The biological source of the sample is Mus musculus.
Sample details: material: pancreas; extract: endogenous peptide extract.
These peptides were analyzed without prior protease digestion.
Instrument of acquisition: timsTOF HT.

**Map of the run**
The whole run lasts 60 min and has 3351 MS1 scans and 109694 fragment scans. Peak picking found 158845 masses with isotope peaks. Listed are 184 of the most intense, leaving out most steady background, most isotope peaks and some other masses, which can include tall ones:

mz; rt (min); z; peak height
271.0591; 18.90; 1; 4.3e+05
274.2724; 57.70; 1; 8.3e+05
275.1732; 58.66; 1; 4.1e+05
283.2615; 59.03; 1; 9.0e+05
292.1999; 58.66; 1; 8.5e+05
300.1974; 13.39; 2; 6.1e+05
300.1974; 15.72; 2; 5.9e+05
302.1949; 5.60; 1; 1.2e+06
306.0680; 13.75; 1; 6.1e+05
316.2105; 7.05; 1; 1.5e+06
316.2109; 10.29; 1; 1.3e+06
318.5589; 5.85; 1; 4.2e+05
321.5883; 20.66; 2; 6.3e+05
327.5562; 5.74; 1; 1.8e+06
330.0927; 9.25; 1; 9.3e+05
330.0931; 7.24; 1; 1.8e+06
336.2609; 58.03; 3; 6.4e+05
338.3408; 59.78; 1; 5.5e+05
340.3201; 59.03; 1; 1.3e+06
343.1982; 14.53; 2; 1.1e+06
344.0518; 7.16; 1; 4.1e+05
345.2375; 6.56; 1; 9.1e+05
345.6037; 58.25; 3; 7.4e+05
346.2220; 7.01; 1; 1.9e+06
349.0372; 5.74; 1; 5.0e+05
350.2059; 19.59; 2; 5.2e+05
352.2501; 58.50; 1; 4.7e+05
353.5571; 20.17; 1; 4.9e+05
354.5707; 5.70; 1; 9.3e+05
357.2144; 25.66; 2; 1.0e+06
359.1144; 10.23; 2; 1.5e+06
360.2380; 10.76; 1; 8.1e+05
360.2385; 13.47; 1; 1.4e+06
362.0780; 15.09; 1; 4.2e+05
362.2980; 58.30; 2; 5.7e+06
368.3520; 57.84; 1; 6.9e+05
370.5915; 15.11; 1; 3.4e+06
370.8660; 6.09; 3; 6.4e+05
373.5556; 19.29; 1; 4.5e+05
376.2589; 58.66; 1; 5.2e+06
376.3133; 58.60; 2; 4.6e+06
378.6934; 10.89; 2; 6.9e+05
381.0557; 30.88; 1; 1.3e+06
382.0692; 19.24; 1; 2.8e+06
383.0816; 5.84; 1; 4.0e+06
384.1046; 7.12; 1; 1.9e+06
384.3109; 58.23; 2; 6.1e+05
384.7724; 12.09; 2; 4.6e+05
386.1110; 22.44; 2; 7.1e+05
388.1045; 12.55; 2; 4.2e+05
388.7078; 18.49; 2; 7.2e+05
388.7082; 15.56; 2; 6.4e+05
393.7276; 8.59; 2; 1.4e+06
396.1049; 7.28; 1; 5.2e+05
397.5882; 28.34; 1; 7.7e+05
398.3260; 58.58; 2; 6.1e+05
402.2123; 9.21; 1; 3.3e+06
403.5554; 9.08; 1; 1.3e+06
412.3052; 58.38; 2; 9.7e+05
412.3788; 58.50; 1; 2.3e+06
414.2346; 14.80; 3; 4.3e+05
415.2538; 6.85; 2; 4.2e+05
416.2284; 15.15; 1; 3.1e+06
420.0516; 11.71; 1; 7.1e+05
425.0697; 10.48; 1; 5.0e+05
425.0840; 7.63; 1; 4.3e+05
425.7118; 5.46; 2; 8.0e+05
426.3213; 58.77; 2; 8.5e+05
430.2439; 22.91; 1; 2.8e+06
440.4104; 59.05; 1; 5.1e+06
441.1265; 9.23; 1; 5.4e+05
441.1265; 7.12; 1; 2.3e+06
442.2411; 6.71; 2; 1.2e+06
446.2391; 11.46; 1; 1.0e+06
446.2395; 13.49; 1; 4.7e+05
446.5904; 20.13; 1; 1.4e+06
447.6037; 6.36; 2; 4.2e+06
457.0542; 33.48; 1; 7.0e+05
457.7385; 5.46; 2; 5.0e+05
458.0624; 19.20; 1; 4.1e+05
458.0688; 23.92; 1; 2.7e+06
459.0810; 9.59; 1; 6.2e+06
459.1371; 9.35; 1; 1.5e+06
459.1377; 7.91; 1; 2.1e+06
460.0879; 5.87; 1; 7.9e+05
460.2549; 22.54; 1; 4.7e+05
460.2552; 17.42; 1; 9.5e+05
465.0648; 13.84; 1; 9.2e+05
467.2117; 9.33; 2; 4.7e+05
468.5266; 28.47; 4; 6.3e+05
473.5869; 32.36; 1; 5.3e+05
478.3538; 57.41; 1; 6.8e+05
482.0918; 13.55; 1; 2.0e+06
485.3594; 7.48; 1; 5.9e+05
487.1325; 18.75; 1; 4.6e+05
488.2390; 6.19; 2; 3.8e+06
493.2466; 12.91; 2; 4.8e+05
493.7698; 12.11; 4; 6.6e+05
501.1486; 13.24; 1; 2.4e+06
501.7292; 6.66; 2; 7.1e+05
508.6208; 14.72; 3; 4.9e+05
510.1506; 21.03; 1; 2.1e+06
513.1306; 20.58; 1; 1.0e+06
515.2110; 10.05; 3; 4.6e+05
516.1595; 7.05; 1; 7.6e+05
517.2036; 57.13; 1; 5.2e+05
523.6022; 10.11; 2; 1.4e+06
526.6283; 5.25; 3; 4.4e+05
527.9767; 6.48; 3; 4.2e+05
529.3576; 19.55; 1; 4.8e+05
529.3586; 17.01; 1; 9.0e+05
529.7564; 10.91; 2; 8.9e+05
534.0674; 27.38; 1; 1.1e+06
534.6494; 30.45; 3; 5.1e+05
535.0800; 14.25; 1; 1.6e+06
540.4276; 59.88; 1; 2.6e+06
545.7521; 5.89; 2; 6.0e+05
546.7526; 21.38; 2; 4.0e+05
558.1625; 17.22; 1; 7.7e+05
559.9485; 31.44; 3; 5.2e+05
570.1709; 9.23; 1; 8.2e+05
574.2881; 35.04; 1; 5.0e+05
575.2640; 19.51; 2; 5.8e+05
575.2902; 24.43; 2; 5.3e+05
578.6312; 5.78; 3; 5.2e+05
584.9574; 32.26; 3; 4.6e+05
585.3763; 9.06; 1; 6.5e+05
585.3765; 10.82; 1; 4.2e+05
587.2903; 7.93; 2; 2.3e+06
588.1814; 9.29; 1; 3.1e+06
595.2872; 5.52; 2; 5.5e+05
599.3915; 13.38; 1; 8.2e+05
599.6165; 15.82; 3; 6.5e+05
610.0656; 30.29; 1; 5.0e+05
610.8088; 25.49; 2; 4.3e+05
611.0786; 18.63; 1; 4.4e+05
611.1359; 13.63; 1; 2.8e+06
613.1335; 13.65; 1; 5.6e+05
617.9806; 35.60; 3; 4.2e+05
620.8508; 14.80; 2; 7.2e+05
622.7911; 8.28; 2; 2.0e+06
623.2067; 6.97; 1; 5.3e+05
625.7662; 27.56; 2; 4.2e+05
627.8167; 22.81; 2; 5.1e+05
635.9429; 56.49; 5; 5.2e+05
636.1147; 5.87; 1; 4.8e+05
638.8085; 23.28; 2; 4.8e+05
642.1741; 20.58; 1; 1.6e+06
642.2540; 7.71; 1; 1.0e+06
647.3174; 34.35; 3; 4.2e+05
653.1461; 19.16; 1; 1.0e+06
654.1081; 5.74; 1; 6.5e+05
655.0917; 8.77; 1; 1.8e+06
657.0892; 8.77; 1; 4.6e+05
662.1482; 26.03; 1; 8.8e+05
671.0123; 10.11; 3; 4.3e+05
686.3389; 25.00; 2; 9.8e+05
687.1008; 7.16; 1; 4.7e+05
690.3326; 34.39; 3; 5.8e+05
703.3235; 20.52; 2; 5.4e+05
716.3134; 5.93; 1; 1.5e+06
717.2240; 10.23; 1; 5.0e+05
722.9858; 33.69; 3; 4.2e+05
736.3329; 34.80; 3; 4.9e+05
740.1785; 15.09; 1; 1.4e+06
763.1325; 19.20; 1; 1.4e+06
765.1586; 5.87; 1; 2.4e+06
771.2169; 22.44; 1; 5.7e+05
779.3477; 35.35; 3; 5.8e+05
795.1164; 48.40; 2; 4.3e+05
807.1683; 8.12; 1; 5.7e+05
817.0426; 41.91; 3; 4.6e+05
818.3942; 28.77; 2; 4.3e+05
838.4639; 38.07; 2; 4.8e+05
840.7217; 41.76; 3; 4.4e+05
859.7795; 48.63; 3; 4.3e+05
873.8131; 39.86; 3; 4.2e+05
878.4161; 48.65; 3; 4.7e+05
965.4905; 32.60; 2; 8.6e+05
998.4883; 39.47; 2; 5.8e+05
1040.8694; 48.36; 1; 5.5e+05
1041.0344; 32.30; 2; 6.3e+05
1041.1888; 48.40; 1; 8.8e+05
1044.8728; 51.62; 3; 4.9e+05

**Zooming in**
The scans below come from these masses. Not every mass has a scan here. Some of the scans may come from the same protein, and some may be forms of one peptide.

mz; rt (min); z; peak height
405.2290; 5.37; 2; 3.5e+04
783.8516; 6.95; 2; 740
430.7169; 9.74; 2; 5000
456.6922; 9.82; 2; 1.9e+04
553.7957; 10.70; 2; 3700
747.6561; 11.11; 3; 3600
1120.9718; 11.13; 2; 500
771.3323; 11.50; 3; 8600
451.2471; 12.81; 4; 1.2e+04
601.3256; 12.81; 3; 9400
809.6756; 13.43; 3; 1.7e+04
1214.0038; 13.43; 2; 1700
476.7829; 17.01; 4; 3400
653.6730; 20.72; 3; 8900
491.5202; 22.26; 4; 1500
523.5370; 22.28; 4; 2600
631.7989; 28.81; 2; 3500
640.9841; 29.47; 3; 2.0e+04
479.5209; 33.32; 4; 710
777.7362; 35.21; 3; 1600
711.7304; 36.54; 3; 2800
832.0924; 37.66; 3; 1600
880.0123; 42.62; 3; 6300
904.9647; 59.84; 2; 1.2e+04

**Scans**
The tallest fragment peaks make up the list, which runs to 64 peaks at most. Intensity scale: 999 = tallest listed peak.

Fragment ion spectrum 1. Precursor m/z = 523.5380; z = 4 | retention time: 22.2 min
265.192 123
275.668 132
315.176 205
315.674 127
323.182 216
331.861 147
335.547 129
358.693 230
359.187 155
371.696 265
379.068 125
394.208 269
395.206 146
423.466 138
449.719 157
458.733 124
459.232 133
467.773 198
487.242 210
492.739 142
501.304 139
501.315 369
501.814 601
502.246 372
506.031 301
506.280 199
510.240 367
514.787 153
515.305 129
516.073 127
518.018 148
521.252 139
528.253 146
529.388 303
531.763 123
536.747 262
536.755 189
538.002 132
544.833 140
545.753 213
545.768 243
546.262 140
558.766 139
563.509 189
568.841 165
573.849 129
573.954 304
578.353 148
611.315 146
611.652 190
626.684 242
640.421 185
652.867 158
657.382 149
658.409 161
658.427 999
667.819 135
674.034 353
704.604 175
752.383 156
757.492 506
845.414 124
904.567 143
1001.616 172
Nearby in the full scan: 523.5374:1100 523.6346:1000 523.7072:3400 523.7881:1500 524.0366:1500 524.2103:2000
Fragment assignments:
y4 529.39
y4^2 265.19
y5 +E 658.43
y6 +V 757.49
y7 +F 904.57
y8 +P 1001.62
y8^2 501.32
y9^2 +S 544.83
y11^2 +ES 652.87
y18^3 674.03
b5 459.23
b7^2 +KE 358.69
b8^2 +A 394.21
b9^2 +E 458.73
b10^2 +S 502.25
b11^2 +S 545.75
b13^2 +PF 667.82
b17^3 611.32
y5-H2O 640.42
b9-H2O^2 449.72
b11-H2O^2 536.76
b17^3 M+1 611.65
Top candidate: AGSSRKEAESSPFVERLLK
Confidence: 99%
Source protein: Endoplasmin (Hsp90b1, P08113)

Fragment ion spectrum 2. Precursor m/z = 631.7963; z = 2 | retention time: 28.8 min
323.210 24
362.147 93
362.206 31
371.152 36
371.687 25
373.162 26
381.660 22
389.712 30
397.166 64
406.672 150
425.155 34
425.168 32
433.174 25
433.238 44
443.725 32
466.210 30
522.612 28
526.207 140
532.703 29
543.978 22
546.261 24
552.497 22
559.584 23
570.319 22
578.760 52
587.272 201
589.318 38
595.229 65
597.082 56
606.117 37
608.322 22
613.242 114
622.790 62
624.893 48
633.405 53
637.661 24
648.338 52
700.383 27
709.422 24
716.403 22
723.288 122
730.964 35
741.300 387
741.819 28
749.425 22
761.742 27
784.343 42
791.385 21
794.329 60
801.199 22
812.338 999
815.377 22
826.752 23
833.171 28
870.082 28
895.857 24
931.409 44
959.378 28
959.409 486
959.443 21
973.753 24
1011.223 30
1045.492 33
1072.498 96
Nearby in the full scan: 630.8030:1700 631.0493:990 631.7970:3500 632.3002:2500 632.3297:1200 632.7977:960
Fragment assignments:
b3 +(ac)-MNH 425.16
b4 +T 526.21
b5 +S 613.24
b6 +Q 741.30
b6^2 371.15
b7 +A 812.34
b7^2 406.67
b8 +F 959.41
b9 +I 1072.50
b10^2 +T 587.27
b5-H2O 595.23
b6-H2O 723.29
b6-H2O^2 362.15
b7-H2O 794.33
b10-NH3^2 578.76
a3 397.17
a7 784.34
a8 931.41
parent-H2O^2 622.79
internal FIT 362.21
Top candidate: (ac)-MNHTSQAFITA
Confidence: 99%
Source protein: Interferon-induced transmembrane protein 3 (Ifitm3, Q9CQW9)

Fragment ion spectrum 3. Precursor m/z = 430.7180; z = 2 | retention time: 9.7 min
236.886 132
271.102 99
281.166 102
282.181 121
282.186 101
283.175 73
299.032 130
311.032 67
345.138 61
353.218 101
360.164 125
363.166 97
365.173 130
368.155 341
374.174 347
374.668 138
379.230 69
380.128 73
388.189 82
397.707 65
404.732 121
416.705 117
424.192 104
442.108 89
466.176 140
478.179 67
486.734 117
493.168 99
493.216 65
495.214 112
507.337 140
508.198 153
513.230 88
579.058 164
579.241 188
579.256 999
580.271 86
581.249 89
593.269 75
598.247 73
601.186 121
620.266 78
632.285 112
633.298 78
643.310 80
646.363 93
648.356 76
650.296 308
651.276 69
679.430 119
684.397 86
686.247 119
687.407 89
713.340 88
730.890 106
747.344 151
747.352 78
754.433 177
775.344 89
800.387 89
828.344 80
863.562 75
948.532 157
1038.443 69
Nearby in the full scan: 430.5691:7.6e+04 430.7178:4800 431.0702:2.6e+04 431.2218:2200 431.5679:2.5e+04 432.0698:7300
Fragment assignments:
y2 +DH 271.10
y3 +P 368.16
y5 +PN 579.26
y6 +A 650.30
y7 +P 747.34
y7^2 374.17
b3 +LPA 282.18
b4 +P 379.23
y6-H2O 632.29
y7-H2O^2 365.17
Top candidate: LPAPNPDH
Confidence: 98%
Source protein: Electrogenic aspartate/glutamate antiporter SLC25A13, mitochondrial (Slc25a13, Q9QXX4)

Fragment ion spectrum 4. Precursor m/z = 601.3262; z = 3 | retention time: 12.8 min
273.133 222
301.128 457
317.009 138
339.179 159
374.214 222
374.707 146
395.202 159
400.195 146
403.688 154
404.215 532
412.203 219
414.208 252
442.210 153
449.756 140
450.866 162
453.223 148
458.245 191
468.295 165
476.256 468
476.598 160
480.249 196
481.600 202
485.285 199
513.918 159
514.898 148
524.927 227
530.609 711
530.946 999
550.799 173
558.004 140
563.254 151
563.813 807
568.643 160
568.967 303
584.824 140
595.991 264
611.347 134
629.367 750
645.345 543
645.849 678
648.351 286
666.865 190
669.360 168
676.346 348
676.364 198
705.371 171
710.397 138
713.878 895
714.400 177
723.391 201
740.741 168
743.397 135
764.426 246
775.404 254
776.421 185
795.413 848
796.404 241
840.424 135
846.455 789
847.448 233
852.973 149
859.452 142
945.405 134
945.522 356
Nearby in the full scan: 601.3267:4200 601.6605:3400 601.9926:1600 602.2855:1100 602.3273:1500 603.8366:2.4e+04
Fragment assignments:
y3 +KQE 404.22
y5 +PK 629.37
y6 +N 743.40
y10^2 563.81
y11^2 +Y 645.35
y12^2 +H 713.88
y12^3 476.26
y13^2 +Y 795.41
y13^3 530.61
b5 676.35
b6 +V 775.40
b7 +A 846.46
b8 +V 945.52
y5-H2O 611.35
y7-NH3 840.42
y12-NH3^2 705.37
a5 648.35
internal NPKK 468.30
y13^3 M+1 530.95
y11^2 M+1 645.85
Top candidate: VLYHYVAVNNPKKQE
Confidence: 99%
Source protein: Dolichyl-diphosphooligosaccharide--protein glycosyltransferase subunit 4 (Ost4, Q99LX8)

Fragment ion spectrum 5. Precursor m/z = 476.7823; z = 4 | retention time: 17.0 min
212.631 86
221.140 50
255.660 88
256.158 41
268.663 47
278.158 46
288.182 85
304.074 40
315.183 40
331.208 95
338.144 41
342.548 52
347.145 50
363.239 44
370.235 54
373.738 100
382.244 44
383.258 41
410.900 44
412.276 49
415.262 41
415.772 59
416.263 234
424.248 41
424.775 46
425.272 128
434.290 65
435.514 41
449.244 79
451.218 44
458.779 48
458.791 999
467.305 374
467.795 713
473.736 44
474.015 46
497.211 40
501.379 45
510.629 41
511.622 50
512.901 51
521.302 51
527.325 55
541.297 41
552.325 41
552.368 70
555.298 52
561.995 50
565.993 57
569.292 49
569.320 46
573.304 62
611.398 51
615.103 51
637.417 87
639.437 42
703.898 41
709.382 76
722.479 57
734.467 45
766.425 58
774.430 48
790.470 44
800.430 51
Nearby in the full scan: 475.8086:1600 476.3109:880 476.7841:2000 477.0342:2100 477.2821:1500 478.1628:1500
Fragment assignments:
y4 501.38
y9^3 370.24
y13^2 790.47
y14^4 +N 424.25
b8^2 449.24
b13^2 766.43
Top candidate: PLNVSRETLQQHKLLK
Confidence: 90%
Source protein: Endoplasmin (Hsp90b1, P08113)

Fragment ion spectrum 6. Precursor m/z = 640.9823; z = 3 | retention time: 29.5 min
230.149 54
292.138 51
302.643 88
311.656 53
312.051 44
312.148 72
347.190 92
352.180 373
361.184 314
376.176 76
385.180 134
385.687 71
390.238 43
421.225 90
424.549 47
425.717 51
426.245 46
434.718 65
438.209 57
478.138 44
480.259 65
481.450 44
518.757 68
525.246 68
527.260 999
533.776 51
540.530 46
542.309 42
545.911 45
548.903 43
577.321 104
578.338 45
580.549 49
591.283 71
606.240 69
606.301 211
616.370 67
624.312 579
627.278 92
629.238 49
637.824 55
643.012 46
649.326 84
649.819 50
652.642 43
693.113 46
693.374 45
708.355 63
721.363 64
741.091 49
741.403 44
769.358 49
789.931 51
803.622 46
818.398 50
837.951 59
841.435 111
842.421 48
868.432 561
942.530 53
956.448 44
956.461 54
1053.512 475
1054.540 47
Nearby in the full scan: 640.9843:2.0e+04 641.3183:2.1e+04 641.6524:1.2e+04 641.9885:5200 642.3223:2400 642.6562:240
Fragment assignments:
y5 577.32
y7 +TY 841.44
y7^2 421.23
y8 +D 956.46
y9 +P 1053.51
y9^2 527.26
y11^2 +PF 649.33
b5 438.21
b6 +S 525.25
b7 +V 624.31
b8 +P 721.36
b8^2 361.18
b9 +F 868.43
b9^2 434.72
b12^2 +PDT 591.28
b7-H2O 606.30
b8-H2O^2 352.18
b9-H2O^2 425.72
a8 693.37
internal TK 230.15
internal PDTYE 606.24
Top candidate: GSGHVSVPFPDTYEITKS
Confidence: 99%
Source protein: Signal peptidase complex subunit 3 (Spcs3, Q6ZWQ7)

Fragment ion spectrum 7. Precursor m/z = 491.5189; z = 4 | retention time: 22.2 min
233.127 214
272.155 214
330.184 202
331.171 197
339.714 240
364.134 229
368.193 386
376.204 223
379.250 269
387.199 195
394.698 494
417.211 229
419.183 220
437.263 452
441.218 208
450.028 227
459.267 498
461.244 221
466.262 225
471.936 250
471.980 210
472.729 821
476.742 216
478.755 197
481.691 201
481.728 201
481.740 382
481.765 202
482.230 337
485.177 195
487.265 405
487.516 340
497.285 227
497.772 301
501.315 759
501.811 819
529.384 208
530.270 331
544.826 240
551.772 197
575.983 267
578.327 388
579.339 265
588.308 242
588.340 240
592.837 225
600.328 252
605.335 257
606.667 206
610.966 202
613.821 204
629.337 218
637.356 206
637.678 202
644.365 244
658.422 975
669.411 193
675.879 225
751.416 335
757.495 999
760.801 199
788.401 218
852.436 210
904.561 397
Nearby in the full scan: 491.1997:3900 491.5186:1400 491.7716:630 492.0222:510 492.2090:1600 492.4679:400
Relative to scan 1, this peptide measures about 128.08 Da lighter. The peaks in common include that scan's y4, y5, y6, y7, y8^2 and y9^2. Shifted by that mass, divided by the ion's charge: that scan's b9^2 to 394.70 (b7^2 here).
Fragment assignments:
y4 529.38
y5 +E 658.42
y6 +V 757.50
y6^2 379.25
y7 +F 904.56
y8^2 +P 501.32
y9^2 +S 544.83
y10^2 +S 588.34
b3 +SSR 331.17
b4 +K 459.27
b5 +E 588.31
b6^2 +A 330.18
b7 +E 788.40
b7^2 394.70
b9^2 +SS 481.73
b15^2 852.44
y10-H2O^2 579.34
b9-H2O^2 472.73
parent-NH3^4 487.27
internal PFVER 629.34
parent-NH3^4 M+1 487.52
Top candidate: SSRKEAESSPFVERLLK
Confidence: 99%
Source protein: Endoplasmin (Hsp90b1, P08113)

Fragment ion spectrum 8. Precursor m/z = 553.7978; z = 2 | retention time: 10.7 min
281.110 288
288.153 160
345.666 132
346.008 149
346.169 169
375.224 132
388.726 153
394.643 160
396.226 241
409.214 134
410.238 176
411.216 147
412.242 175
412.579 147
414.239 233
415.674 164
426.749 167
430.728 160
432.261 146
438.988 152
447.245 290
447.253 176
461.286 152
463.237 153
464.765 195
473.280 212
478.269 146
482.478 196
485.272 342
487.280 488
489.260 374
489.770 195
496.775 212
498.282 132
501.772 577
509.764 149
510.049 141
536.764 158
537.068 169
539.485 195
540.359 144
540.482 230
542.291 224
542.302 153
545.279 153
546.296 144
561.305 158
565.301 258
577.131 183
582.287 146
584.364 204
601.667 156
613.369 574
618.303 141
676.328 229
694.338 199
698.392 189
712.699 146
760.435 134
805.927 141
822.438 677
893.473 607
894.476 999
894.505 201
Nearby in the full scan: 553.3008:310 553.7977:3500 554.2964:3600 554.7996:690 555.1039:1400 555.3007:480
Fragment assignments:
y2 +FD 281.11
y3 +K 409.21
y5 +GV 565.30
y6 +E 694.34
y7 +K 822.44
y8 +A 893.47
y8^2 447.25
y9^2 +V 496.78
b5 542.29
b7 +GV 698.39
b9^2 +KF 487.28
y6-H2O 676.33
b4-NH3 396.23
b6-NH3 582.29
b9-H2O^2 478.27
parent-NH3^2 545.28
internal KEGV 414.24
internal GVKF 432.26
Top candidate: NVAKEGVKFD
Confidence: 99%
Source protein: Endoplasmin (Hsp90b1, P08113)

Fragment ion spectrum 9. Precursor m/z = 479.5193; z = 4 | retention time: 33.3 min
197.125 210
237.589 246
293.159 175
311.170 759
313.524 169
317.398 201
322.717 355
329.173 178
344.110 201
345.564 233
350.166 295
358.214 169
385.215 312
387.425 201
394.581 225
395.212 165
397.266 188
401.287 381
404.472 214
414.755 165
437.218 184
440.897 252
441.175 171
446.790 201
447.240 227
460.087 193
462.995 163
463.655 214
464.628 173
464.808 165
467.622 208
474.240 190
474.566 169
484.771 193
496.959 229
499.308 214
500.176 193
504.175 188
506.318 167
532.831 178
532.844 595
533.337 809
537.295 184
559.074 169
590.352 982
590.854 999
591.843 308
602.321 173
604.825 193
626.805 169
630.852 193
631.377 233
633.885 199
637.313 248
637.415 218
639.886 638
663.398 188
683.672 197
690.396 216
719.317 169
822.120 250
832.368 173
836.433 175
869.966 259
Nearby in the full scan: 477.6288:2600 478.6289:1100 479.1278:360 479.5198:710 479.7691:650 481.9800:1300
Fragment assignments:
y3 +LLR 401.29
y5 +HV 637.42
y6^2 +R 397.27
y7^2 +V 446.79
y9^2 +TA 532.84
y10^2 +D 590.35
y11^2 +V 639.89
b2 +PV 197.13
b3 +N 311.17
b4 +Y 474.24
y11-NH3^2 631.38
b3-H2O 293.16
internal NYY 441.18
internal RHVL 506.32
y10^2 M+1 590.85
Top candidate: PVNYYVDTAVRHVLLR
Confidence: 99%
Source protein: Small ribosomal subunit protein uS3 (Rps3, P62908)

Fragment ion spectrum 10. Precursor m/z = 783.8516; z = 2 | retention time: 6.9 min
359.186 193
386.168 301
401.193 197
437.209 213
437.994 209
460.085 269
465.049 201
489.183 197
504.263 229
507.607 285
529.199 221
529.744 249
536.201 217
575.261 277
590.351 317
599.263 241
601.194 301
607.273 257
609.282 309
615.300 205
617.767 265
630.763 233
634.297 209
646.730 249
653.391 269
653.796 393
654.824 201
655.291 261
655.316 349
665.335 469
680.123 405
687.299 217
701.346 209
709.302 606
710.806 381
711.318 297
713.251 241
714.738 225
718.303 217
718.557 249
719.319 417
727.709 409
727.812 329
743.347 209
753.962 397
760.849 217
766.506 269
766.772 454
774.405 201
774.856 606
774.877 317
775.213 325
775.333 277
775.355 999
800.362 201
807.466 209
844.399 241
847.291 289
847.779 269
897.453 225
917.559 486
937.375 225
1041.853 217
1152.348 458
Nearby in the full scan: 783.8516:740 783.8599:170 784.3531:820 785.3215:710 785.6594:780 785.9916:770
Fragment assignments:
y4 504.26
y11^2 654.82
y12^2 +E 719.32
b4 489.18
b11^2 653.80
b12^2 +E 718.30
y5-H2O 615.30
y12-NH3^2 710.81
b5-H2O 599.26
b12-H2O^2 709.30
parent-H2O^2 774.86
parent-NH3^2 775.33
Top candidate: EETEKESTEKDEL
Confidence: 98%
Source protein: Endoplasmin (Hsp90b1, P08113)

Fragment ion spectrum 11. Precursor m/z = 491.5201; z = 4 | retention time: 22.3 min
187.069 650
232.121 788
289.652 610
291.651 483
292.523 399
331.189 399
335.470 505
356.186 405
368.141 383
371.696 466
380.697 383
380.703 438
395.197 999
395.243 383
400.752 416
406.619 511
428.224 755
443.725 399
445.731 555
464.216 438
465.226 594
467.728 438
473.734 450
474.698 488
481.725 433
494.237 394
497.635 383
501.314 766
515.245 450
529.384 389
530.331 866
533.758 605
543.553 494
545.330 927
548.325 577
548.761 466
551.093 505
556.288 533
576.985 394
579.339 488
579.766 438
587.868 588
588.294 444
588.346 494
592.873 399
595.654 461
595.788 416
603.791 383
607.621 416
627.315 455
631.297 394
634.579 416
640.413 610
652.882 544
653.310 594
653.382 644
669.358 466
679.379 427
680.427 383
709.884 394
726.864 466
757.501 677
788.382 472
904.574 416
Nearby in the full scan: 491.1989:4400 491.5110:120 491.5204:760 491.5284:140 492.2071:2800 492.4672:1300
Same precursor as scan 7 and at about the same time. Recurring here: that scan's b9^2, y4, y6, y7, y8^2 and y10^2.
Fragment assignments:
y4 529.38
y6 +VE 757.50
y7 +F 904.57
y8^2 +P 501.31
y10^2 +SS 588.35
b7 788.38
b9^2 +SS 481.73
b11^2 +PF 603.79
y5-H2O 640.41
y10-H2O^2 579.34
y12-H2O^2 679.38
Top candidate: SSRKEAESSPFVERLLK
Confidence: 90%
Source protein: Endoplasmin (Hsp90b1, P08113)

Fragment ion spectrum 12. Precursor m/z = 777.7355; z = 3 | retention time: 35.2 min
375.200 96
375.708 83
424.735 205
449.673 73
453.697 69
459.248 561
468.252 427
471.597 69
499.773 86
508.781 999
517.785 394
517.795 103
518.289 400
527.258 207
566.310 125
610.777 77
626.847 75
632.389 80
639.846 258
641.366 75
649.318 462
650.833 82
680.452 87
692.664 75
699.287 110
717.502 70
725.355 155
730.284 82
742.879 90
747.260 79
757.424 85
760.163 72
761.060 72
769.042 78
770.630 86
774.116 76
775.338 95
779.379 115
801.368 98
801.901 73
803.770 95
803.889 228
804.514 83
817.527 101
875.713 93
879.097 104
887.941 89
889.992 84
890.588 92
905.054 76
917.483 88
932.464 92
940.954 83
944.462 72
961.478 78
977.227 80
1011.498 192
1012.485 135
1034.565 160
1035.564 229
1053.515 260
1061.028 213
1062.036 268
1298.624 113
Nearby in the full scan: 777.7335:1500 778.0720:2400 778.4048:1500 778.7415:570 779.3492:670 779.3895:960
Compared with scan 6, the neutral mass is about 410.26 Da heavier. Shared peaks include that scan's y9, y9^2 and y11^2. Shifted by that mass, divided by the ion's charge: scan 6's b7 to 1034.57 (b11 here), b8^2 to 566.31 (b12^2 here), b9^2 to 639.85 (b13^2 here).
Fragment assignments:
y9 1053.52
y9^2 527.26
y11^2 +PF 649.32
y17^2 932.46
y19^2 +TG 1011.50
y20^2 +V 1061.03
b8^2 375.20
b9^2 +V 424.74
b10^2 +S 468.25
b11 +V 1034.57
b11^2 517.79
b12^2 +P 566.31
b13^2 +F 639.85
b10-H2O 917.48
b10-H2O^2 459.25
b11-H2O^2 508.78
b11^2 M+1 518.29
Top candidate: PLVTGSGHVSVPFPDTYEITKS
Confidence: 90%
Source protein: Signal peptidase complex subunit 3 (Spcs3, Q6ZWQ7)

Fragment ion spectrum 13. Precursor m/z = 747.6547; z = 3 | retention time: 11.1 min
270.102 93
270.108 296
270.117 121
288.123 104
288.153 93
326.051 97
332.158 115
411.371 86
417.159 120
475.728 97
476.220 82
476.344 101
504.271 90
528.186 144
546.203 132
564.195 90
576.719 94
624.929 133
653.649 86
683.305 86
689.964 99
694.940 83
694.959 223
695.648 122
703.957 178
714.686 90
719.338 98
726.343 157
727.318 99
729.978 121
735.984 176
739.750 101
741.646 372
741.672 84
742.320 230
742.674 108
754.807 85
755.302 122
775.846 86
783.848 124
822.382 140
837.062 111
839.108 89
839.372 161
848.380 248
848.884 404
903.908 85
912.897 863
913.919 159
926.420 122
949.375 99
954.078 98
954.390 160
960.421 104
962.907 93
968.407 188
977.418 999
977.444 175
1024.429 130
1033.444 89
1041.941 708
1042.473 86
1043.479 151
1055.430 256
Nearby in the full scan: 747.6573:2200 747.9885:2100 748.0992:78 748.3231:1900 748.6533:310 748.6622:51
Fragment assignments:
y4 504.27
y8^2 475.73
y12^2 719.34
y13^2 +E 783.85
y14^2 +E 848.38
y15^2 +E 912.90
y16^2 +E 977.42
y17^2 +E 1041.94
y17^3 694.96
b3 +GTE 288.12
b4 +E 417.16
b5 +E 546.20
b18^2 1055.43
y14-H2O^2 839.37
y15-H2O^2 903.91
y16-H2O^2 968.41
y17-NH3^2 1033.44
b3-H2O 270.11
b5-H2O 528.19
parent-H2O^3 741.65
y14^2 M+1 848.88
Top candidate: GTEEEEEETEKESTEKDEL
Confidence: 99%
Source protein: Endoplasmin (Hsp90b1, P08113)

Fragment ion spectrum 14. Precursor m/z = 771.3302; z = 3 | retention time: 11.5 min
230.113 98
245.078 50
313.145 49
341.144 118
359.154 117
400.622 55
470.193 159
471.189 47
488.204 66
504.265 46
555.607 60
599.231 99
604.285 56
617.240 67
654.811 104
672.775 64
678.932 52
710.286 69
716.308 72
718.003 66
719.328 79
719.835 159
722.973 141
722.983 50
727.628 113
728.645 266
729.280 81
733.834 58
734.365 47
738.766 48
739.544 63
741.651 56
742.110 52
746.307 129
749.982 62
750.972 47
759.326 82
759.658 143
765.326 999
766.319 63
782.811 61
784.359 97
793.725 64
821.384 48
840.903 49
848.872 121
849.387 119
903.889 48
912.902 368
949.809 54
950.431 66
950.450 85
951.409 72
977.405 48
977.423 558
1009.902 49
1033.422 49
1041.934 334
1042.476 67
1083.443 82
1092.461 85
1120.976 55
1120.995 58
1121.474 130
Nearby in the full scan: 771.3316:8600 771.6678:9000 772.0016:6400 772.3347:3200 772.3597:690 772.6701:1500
Compared with scan 13, this peptide measures about 71.03 Da heavier. Shared peaks include that scan's y4, y12^2, y15^2, y16^2 and y17^2. Shifted by that mass: scan 13's b3 to 359.15 (b4 here), b5 to 617.24 (b6 here).
Fragment assignments:
y4 504.27
y6 +TE 734.37
y7 +S 821.38
y8 +E 950.43
y10^2 +EK 604.29
y11^2 +T 654.81
y12^2 +E 719.33
y15^2 +EEE 912.90
y16^2 +E 977.42
y17^2 +E 1041.93
y18^2 +T 1092.46
y18^3 728.65
y19^2 +G 1120.98
b3 +AGT 230.11
b4 +E 359.15
b5 +E 488.20
b6 +E 617.24
b13^2 746.31
y15-H2O^2 903.89
y17-NH3^2 1033.42
y18-H2O^2 1083.44
b4-H2O 341.14
b5-H2O 470.19
b6-H2O 599.23
b12-H2O^2 672.78
parent-H2O^3 765.33
internal DE 245.08
y19^2 M+1 1121.47
Top candidate: AGTEEEEEETEKESTEKDEL
Confidence: 99%
Source protein: Endoplasmin (Hsp90b1, P08113)

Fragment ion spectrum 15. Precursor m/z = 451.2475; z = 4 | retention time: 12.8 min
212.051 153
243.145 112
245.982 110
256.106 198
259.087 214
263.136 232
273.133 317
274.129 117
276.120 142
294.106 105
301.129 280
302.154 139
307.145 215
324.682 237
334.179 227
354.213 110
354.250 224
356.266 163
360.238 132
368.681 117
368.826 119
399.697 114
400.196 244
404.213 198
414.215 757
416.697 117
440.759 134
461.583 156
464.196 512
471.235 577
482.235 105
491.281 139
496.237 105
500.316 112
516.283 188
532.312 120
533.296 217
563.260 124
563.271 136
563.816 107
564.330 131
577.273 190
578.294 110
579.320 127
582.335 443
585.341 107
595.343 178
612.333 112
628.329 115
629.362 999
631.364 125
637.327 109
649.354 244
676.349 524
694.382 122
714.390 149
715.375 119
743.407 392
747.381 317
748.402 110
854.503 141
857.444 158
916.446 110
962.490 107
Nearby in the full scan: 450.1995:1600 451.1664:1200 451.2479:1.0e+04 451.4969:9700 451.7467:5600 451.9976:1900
The same neutral mass as scan 4, at another charge and at about the same time. Recurring here: scan 4's b5, y3, y5, y6 and y10^2.
Fragment assignments:
y2 +QE 276.12
y3 +K 404.21
y4 +K 532.31
y5 +P 629.36
y6 +N 743.41
y7 +N 857.44
y10^2 +VAV 563.82
b5 676.35
y5-NH3 612.33
b10-H2O^2 578.29
internal YVA 334.18
internal PKK 354.25
internal HYV 400.20
internal LYH 414.22
internal YHY 464.20
internal HYVA 471.24
internal YHYV 563.26
Top candidate: VLYHYVAVNNPKKQE
Confidence: 99%
Source protein: Dolichyl-diphosphooligosaccharide--protein glycosyltransferase subunit 4 (Ost4, Q99LX8)

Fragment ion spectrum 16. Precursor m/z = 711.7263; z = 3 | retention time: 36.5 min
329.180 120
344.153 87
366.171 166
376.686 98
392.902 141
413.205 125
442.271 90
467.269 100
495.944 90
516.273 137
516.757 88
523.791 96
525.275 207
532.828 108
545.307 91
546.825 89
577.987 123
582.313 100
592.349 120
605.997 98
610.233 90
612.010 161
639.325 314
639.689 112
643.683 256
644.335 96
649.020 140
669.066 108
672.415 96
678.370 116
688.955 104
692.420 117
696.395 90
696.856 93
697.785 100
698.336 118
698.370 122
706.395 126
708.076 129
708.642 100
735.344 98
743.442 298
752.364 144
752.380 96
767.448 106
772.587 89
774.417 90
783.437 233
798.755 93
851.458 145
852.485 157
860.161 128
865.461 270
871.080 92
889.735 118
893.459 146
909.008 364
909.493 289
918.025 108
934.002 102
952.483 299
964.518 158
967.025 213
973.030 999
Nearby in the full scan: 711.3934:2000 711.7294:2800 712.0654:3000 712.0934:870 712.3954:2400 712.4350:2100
Fragment assignments:
y6 672.42
y7 +A 743.44
y18^2 967.03
b3 +SIQ 329.18
b7 752.36
b7^2 376.69
b8 +I 865.46
b9 +S 952.48
b10^2 +P 525.28
b12^2 +LD 639.33
b17^2 909.01
b18^2 +Q 973.03
b7-NH3 735.34
b10-H2O^2 516.27
b10-NH3^2 516.76
b18-NH3^2 964.52
internal SPLD 413.21
Top candidate: SIQGQHTISPLDLAKLNQVA
Confidence: 99%
Source protein: Poly(rC)-binding protein 1 (Pcbp1, P60335)

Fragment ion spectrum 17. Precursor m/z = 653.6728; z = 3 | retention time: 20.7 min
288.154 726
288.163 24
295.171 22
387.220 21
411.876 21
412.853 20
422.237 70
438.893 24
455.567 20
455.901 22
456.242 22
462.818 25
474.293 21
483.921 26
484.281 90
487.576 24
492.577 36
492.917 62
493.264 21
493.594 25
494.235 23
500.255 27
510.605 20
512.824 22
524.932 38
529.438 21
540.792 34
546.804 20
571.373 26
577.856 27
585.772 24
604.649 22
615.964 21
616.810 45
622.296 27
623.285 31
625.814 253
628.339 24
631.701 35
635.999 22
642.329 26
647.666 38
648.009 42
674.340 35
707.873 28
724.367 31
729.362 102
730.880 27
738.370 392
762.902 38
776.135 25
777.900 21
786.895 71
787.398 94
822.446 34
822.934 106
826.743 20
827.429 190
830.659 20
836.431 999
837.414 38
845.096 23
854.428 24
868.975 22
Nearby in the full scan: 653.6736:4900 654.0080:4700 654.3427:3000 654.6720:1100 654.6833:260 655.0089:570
Fragment assignments:
y3 +PTA 288.15
y4 +V 387.22
y5 +P 484.28
y16^2 787.40
b5 500.26
b6 +K 628.34
b8 +PE 854.43
b12^2 625.81
b13^2 +P 674.34
b14^2 +Q 738.37
b15^2 +P 786.90
b16^2 +V 836.43
b8-NH3 837.41
b12-H2O^2 616.81
b14-H2O^2 729.36
b15-H2O^2 777.90
b16-H2O^2 827.43
parent-H2O^3 647.67
parent-NH3^3 648.01
internal PQPV 422.24
internal PEPPAM 623.29
Top candidate: EQKGGKPEPPAMPQPVPTA
Confidence: 99%
Source protein: Small ribosomal subunit protein uS3 (Rps3, P62908)

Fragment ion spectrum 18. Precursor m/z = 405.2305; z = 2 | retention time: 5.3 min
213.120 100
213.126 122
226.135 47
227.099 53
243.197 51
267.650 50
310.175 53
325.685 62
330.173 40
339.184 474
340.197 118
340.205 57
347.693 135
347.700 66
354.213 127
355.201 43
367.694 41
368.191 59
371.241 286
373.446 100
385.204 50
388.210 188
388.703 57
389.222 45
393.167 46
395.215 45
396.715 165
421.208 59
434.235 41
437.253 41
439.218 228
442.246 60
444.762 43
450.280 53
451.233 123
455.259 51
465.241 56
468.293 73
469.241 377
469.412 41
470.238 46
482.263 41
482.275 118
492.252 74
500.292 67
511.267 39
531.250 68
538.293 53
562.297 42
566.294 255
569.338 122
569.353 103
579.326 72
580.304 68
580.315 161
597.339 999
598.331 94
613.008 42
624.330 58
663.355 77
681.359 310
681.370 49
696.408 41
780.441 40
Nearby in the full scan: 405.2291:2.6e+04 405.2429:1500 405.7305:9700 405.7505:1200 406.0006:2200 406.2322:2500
Fragment assignments:
y2 +PP 213.13
y4 +PE 439.22
y6 +GK 624.33
y7 +G 681.36
b4 371.24
b5 +P 468.29
b6 +E 597.34
b7^2 +P 347.70
y4-H2O 421.21
y7-H2O 663.36
b4-NH3 354.21
b5-H2O 450.28
b5-NH3^2 226.14
b6-H2O 579.33
b6-NH3 580.30
b7-NH3^2 339.18
a6 569.34
parent-NH3^2 396.72
internal GGKP 340.20
internal KPE 355.20
Top candidate: KGGKPEPP
Confidence: 99%
Source protein: Small ribosomal subunit protein uS3 (Rps3, P62908)

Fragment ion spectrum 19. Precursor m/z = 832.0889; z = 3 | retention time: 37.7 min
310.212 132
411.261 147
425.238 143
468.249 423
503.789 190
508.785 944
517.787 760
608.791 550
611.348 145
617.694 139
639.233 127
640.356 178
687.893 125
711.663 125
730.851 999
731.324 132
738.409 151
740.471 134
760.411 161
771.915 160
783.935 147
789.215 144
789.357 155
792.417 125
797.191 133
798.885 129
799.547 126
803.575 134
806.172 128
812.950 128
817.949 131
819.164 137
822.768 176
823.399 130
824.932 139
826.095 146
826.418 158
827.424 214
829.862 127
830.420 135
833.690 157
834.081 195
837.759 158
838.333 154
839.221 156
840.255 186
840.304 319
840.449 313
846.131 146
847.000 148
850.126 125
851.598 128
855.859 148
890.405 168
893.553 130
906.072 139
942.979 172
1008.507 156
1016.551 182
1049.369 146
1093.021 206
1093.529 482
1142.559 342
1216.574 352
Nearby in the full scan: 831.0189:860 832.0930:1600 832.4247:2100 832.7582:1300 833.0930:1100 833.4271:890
Compared with scan 12, the neutral mass is about 163.06 Da heavier. Shared peaks include that scan's b10^2 and b11^2. Shifted by that mass, divided by the ion's charge: that scan's y9 to 1216.57 (y10 here), y9^2 to 608.79 (y10^2 here), y11^2 to 730.85 (y12^2 here), y19^2 to 1093.02 (y20^2 here), y20^2 to 1142.56 (y21^2 here).
Fragment assignments:
y5 611.35
y10 1216.57
y10^2 608.79
y12^2 +PF 730.85
y20^2 1093.02
y21^2 +V 1142.56
b3 +PLV 310.21
b4 +T 411.26
b10^2 468.25
b11^2 +V 517.79
b11-H2O 1016.55
b11-H2O^2 508.79
parent-H2O^3 826.10
parent-NH3^3 826.42
y20^2 M+1 1093.53
Top candidate: PLVTGSGHVSVPFPDTYEITKSY
Confidence: 90%
Source protein: Signal peptidase complex subunit 3 (Spcs3, Q6ZWQ7)

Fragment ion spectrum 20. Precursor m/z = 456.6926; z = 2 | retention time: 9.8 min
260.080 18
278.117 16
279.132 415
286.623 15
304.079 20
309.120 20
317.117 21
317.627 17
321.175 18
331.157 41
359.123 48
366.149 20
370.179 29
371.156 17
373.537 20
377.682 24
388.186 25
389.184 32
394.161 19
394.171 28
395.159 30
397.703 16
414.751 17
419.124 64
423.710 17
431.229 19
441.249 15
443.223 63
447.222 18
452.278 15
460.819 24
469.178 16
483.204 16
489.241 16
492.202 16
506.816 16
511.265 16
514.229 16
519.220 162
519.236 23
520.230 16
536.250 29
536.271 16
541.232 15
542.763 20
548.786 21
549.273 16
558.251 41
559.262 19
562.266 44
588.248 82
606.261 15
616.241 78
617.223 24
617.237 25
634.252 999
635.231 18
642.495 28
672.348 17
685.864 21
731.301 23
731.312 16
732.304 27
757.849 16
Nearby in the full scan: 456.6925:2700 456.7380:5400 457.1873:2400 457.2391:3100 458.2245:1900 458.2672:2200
Fragment assignments:
y2 +PY 279.13
y3 +D 394.16
b3 +KSD 331.16
b4 +G 388.19
b5 +M 519.22
b6 +D 634.25
b6^2 317.63
b7 +P 731.30
b7^2 366.15
b4-H2O 370.18
b4-NH3 371.16
b6-H2O 616.24
b6-NH3 617.22
b6-NH3^2 309.12
internal DGMD 419.12
Top candidate: KSDGMDPY
Confidence: 95%
Source protein: Chemokine subfamily B Cys-X-Cys (Ppbp, Q9EQI5)

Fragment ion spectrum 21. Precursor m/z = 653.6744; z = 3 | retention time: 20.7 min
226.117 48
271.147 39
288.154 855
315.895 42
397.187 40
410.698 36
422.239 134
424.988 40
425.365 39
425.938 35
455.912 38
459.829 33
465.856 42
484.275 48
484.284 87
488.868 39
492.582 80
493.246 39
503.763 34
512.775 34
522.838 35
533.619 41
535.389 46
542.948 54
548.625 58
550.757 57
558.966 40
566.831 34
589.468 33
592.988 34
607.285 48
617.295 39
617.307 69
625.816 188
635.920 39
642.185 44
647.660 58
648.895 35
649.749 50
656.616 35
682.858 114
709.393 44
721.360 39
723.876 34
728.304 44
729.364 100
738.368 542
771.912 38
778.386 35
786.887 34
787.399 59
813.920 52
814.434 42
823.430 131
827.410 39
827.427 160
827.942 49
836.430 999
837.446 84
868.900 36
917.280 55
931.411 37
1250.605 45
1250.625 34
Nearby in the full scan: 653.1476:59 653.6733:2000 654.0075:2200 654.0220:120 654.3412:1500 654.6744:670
The same precursor as scan 17 and at about the same time. The peaks in common include scan 17's b12^2, b14^2, b15^2, b16^2, y3, y5 and y16^2.
Fragment assignments:
y3 +PTA 288.15
y5 +PV 484.28
y7 +PQ 709.39
y16^2 787.40
b12 1250.63
b12^2 625.82
b14^2 +PQ 738.37
b15^2 +P 786.89
b16^2 +V 836.43
b12-NH3^2 617.30
b14-H2O^2 729.36
b15-NH3^2 778.39
b16-H2O^2 827.43
parent-H2O^3 647.66
internal PQ 226.12
internal PPAM 397.19
internal PQPV 422.24
Top candidate: EQKGGKPEPPAMPQPVPTA
Confidence: 90%
Source protein: Small ribosomal subunit protein uS3 (Rps3, P62908)

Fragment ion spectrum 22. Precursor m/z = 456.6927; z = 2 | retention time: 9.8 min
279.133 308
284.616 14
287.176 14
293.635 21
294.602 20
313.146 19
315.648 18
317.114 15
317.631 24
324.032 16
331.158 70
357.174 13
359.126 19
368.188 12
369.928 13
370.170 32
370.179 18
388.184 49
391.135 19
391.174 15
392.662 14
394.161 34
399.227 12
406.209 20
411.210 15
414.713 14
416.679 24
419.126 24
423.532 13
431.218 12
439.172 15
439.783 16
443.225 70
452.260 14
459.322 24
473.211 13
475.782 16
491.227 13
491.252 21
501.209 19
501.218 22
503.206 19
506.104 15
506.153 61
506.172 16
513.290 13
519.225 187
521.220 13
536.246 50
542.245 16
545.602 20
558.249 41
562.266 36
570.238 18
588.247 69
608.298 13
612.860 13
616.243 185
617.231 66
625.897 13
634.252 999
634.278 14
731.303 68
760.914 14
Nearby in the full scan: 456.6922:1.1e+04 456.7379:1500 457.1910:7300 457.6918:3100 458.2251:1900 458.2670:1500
The same precursor as scan 20 and at about the same time. Recurring here: that scan's b3, b4, b5, b6, b6^2, b7, y2 and y3.
Fragment assignments:
y2 +PY 279.13
y3 +D 394.16
b3 +KSD 331.16
b4 +G 388.18
b5 +M 519.23
b6 +D 634.25
b6^2 317.63
b7 +P 731.30
b3-H2O 313.15
b4-H2O 370.17
b5-H2O 501.21
b6-H2O 616.24
b6-NH3 617.23
a5 491.23
internal DGMD 419.13
Top candidate: KSDGMDPY
Confidence: 95%
Source protein: Chemokine subfamily B Cys-X-Cys (Ppbp, Q9EQI5)

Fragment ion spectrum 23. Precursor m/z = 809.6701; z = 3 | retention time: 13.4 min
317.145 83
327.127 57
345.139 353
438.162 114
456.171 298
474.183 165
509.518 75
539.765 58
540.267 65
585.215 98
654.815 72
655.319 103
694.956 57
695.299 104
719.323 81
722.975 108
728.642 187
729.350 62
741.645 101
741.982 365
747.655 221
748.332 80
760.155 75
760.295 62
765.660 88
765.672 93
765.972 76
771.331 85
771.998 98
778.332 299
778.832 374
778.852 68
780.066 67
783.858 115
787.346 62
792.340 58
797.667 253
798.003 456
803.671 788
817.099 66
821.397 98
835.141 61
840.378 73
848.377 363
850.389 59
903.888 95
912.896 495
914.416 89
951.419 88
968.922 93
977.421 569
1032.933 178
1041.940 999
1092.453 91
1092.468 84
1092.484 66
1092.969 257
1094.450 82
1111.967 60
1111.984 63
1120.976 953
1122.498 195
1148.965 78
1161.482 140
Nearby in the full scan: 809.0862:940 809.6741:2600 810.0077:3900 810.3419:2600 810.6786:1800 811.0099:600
Relative to scan 14, the neutral mass is about 115.02 Da heavier. Recurring here: that scan's y11^2, y12^2, y15^2, y16^2, y17^2, y18^2, y18^3 and y19^2. Shifted by that mass: scan 14's b3 to 345.14 (b4 here), b4 to 474.18 (b5 here).
Fragment assignments:
y7 821.40
y9^2 +KE 539.77
y11^2 +TE 654.82
y12^2 +E 719.32
y13^2 +E 783.86
y14^2 +E 848.38
y15^2 +E 912.90
y16^2 +E 977.42
y17^2 +E 1041.94
y18^2 +T 1092.47
y18^3 728.64
y19^2 +G 1120.98
y19^3 747.66
y20^3 +A 771.33
b4 345.14
b5 +E 474.18
y15-H2O^2 903.89
y16-NH3^2 968.92
y17-H2O^2 1032.93
y19-H2O^2 1111.97
b4-H2O 327.13
b5-H2O 456.17
b6-H2O 585.22
a4 317.15
parent-H2O^3 803.67
y9^2 M+1 540.27
y11^2 M+1 655.32
Top candidate: DAGTEEEEEETEKESTEKDEL
Confidence: 99%
Source protein: Endoplasmin (Hsp90b1, P08113)

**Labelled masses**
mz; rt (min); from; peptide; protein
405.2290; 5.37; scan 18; KGGKPEPP; Rps3
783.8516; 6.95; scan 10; EETEKESTEKDEL; Hsp90b1
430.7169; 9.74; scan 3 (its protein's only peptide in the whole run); LPAPNPDH; Slc25a13 (rests on one peptide)
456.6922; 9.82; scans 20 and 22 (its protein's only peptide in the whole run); KSDGMDPY; Ppbp (rests on one peptide)
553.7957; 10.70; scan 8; NVAKEGVKFD; Hsp90b1
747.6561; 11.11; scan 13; GTEEEEEETEKESTEKDEL; Hsp90b1
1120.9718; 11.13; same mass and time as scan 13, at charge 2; GTEEEEEETEKESTEKDEL; Hsp90b1
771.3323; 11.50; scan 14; AGTEEEEEETEKESTEKDEL; Hsp90b1
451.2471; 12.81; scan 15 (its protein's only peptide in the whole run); VLYHYVAVNNPKKQE; Ost4 (rests on one peptide)
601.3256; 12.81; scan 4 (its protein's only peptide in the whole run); VLYHYVAVNNPKKQE; Ost4 (rests on one peptide)
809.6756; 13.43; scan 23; DAGTEEEEEETEKESTEKDEL; Hsp90b1
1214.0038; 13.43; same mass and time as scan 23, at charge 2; DAGTEEEEEETEKESTEKDEL; Hsp90b1
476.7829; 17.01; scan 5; PLNVSRETLQQHKLLK; Hsp90b1
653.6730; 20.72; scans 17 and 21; EQKGGKPEPPAMPQPVPTA; Rps3
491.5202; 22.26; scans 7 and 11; SSRKEAESSPFVERLLK; Hsp90b1
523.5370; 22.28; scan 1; AGSSRKEAESSPFVERLLK; Hsp90b1
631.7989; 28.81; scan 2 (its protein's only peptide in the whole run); (ac)-MNHTSQAFITA; Ifitm3 (rests on one peptide)
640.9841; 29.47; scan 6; GSGHVSVPFPDTYEITKS; Spcs3
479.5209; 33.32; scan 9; PVNYYVDTAVRHVLLR; Rps3
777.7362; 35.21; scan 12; PLVTGSGHVSVPFPDTYEITKS; Spcs3
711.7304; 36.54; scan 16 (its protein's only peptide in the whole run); SIQGQHTISPLDLAKLNQVA; Pcbp1 (rests on one peptide)
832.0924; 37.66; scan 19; PLVTGSGHVSVPFPDTYEITKSY; Spcs3
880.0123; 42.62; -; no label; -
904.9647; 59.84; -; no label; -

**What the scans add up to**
- Scans 1, 5, 7, 8, 10, 11, 13, 14 and 23: 8 peptides of Endoplasmin (Hsp90b1, P08113). These scans cover residues 443-458, 542-560, 590-599 and 782-802 of its 802 residues.
- Scans 6, 12 and 19: 3 peptides of Signal peptidase complex subunit 3 (Spcs3, Q6ZWQ7). These scans cover residues 158-180 of its 180 residues.
- Scans 9, 17, 18 and 21: 3 peptides of Small ribosomal subunit protein uS3 (Rps3, P62908). These scans cover residues 163-178 and 225-243 of its 243 residues.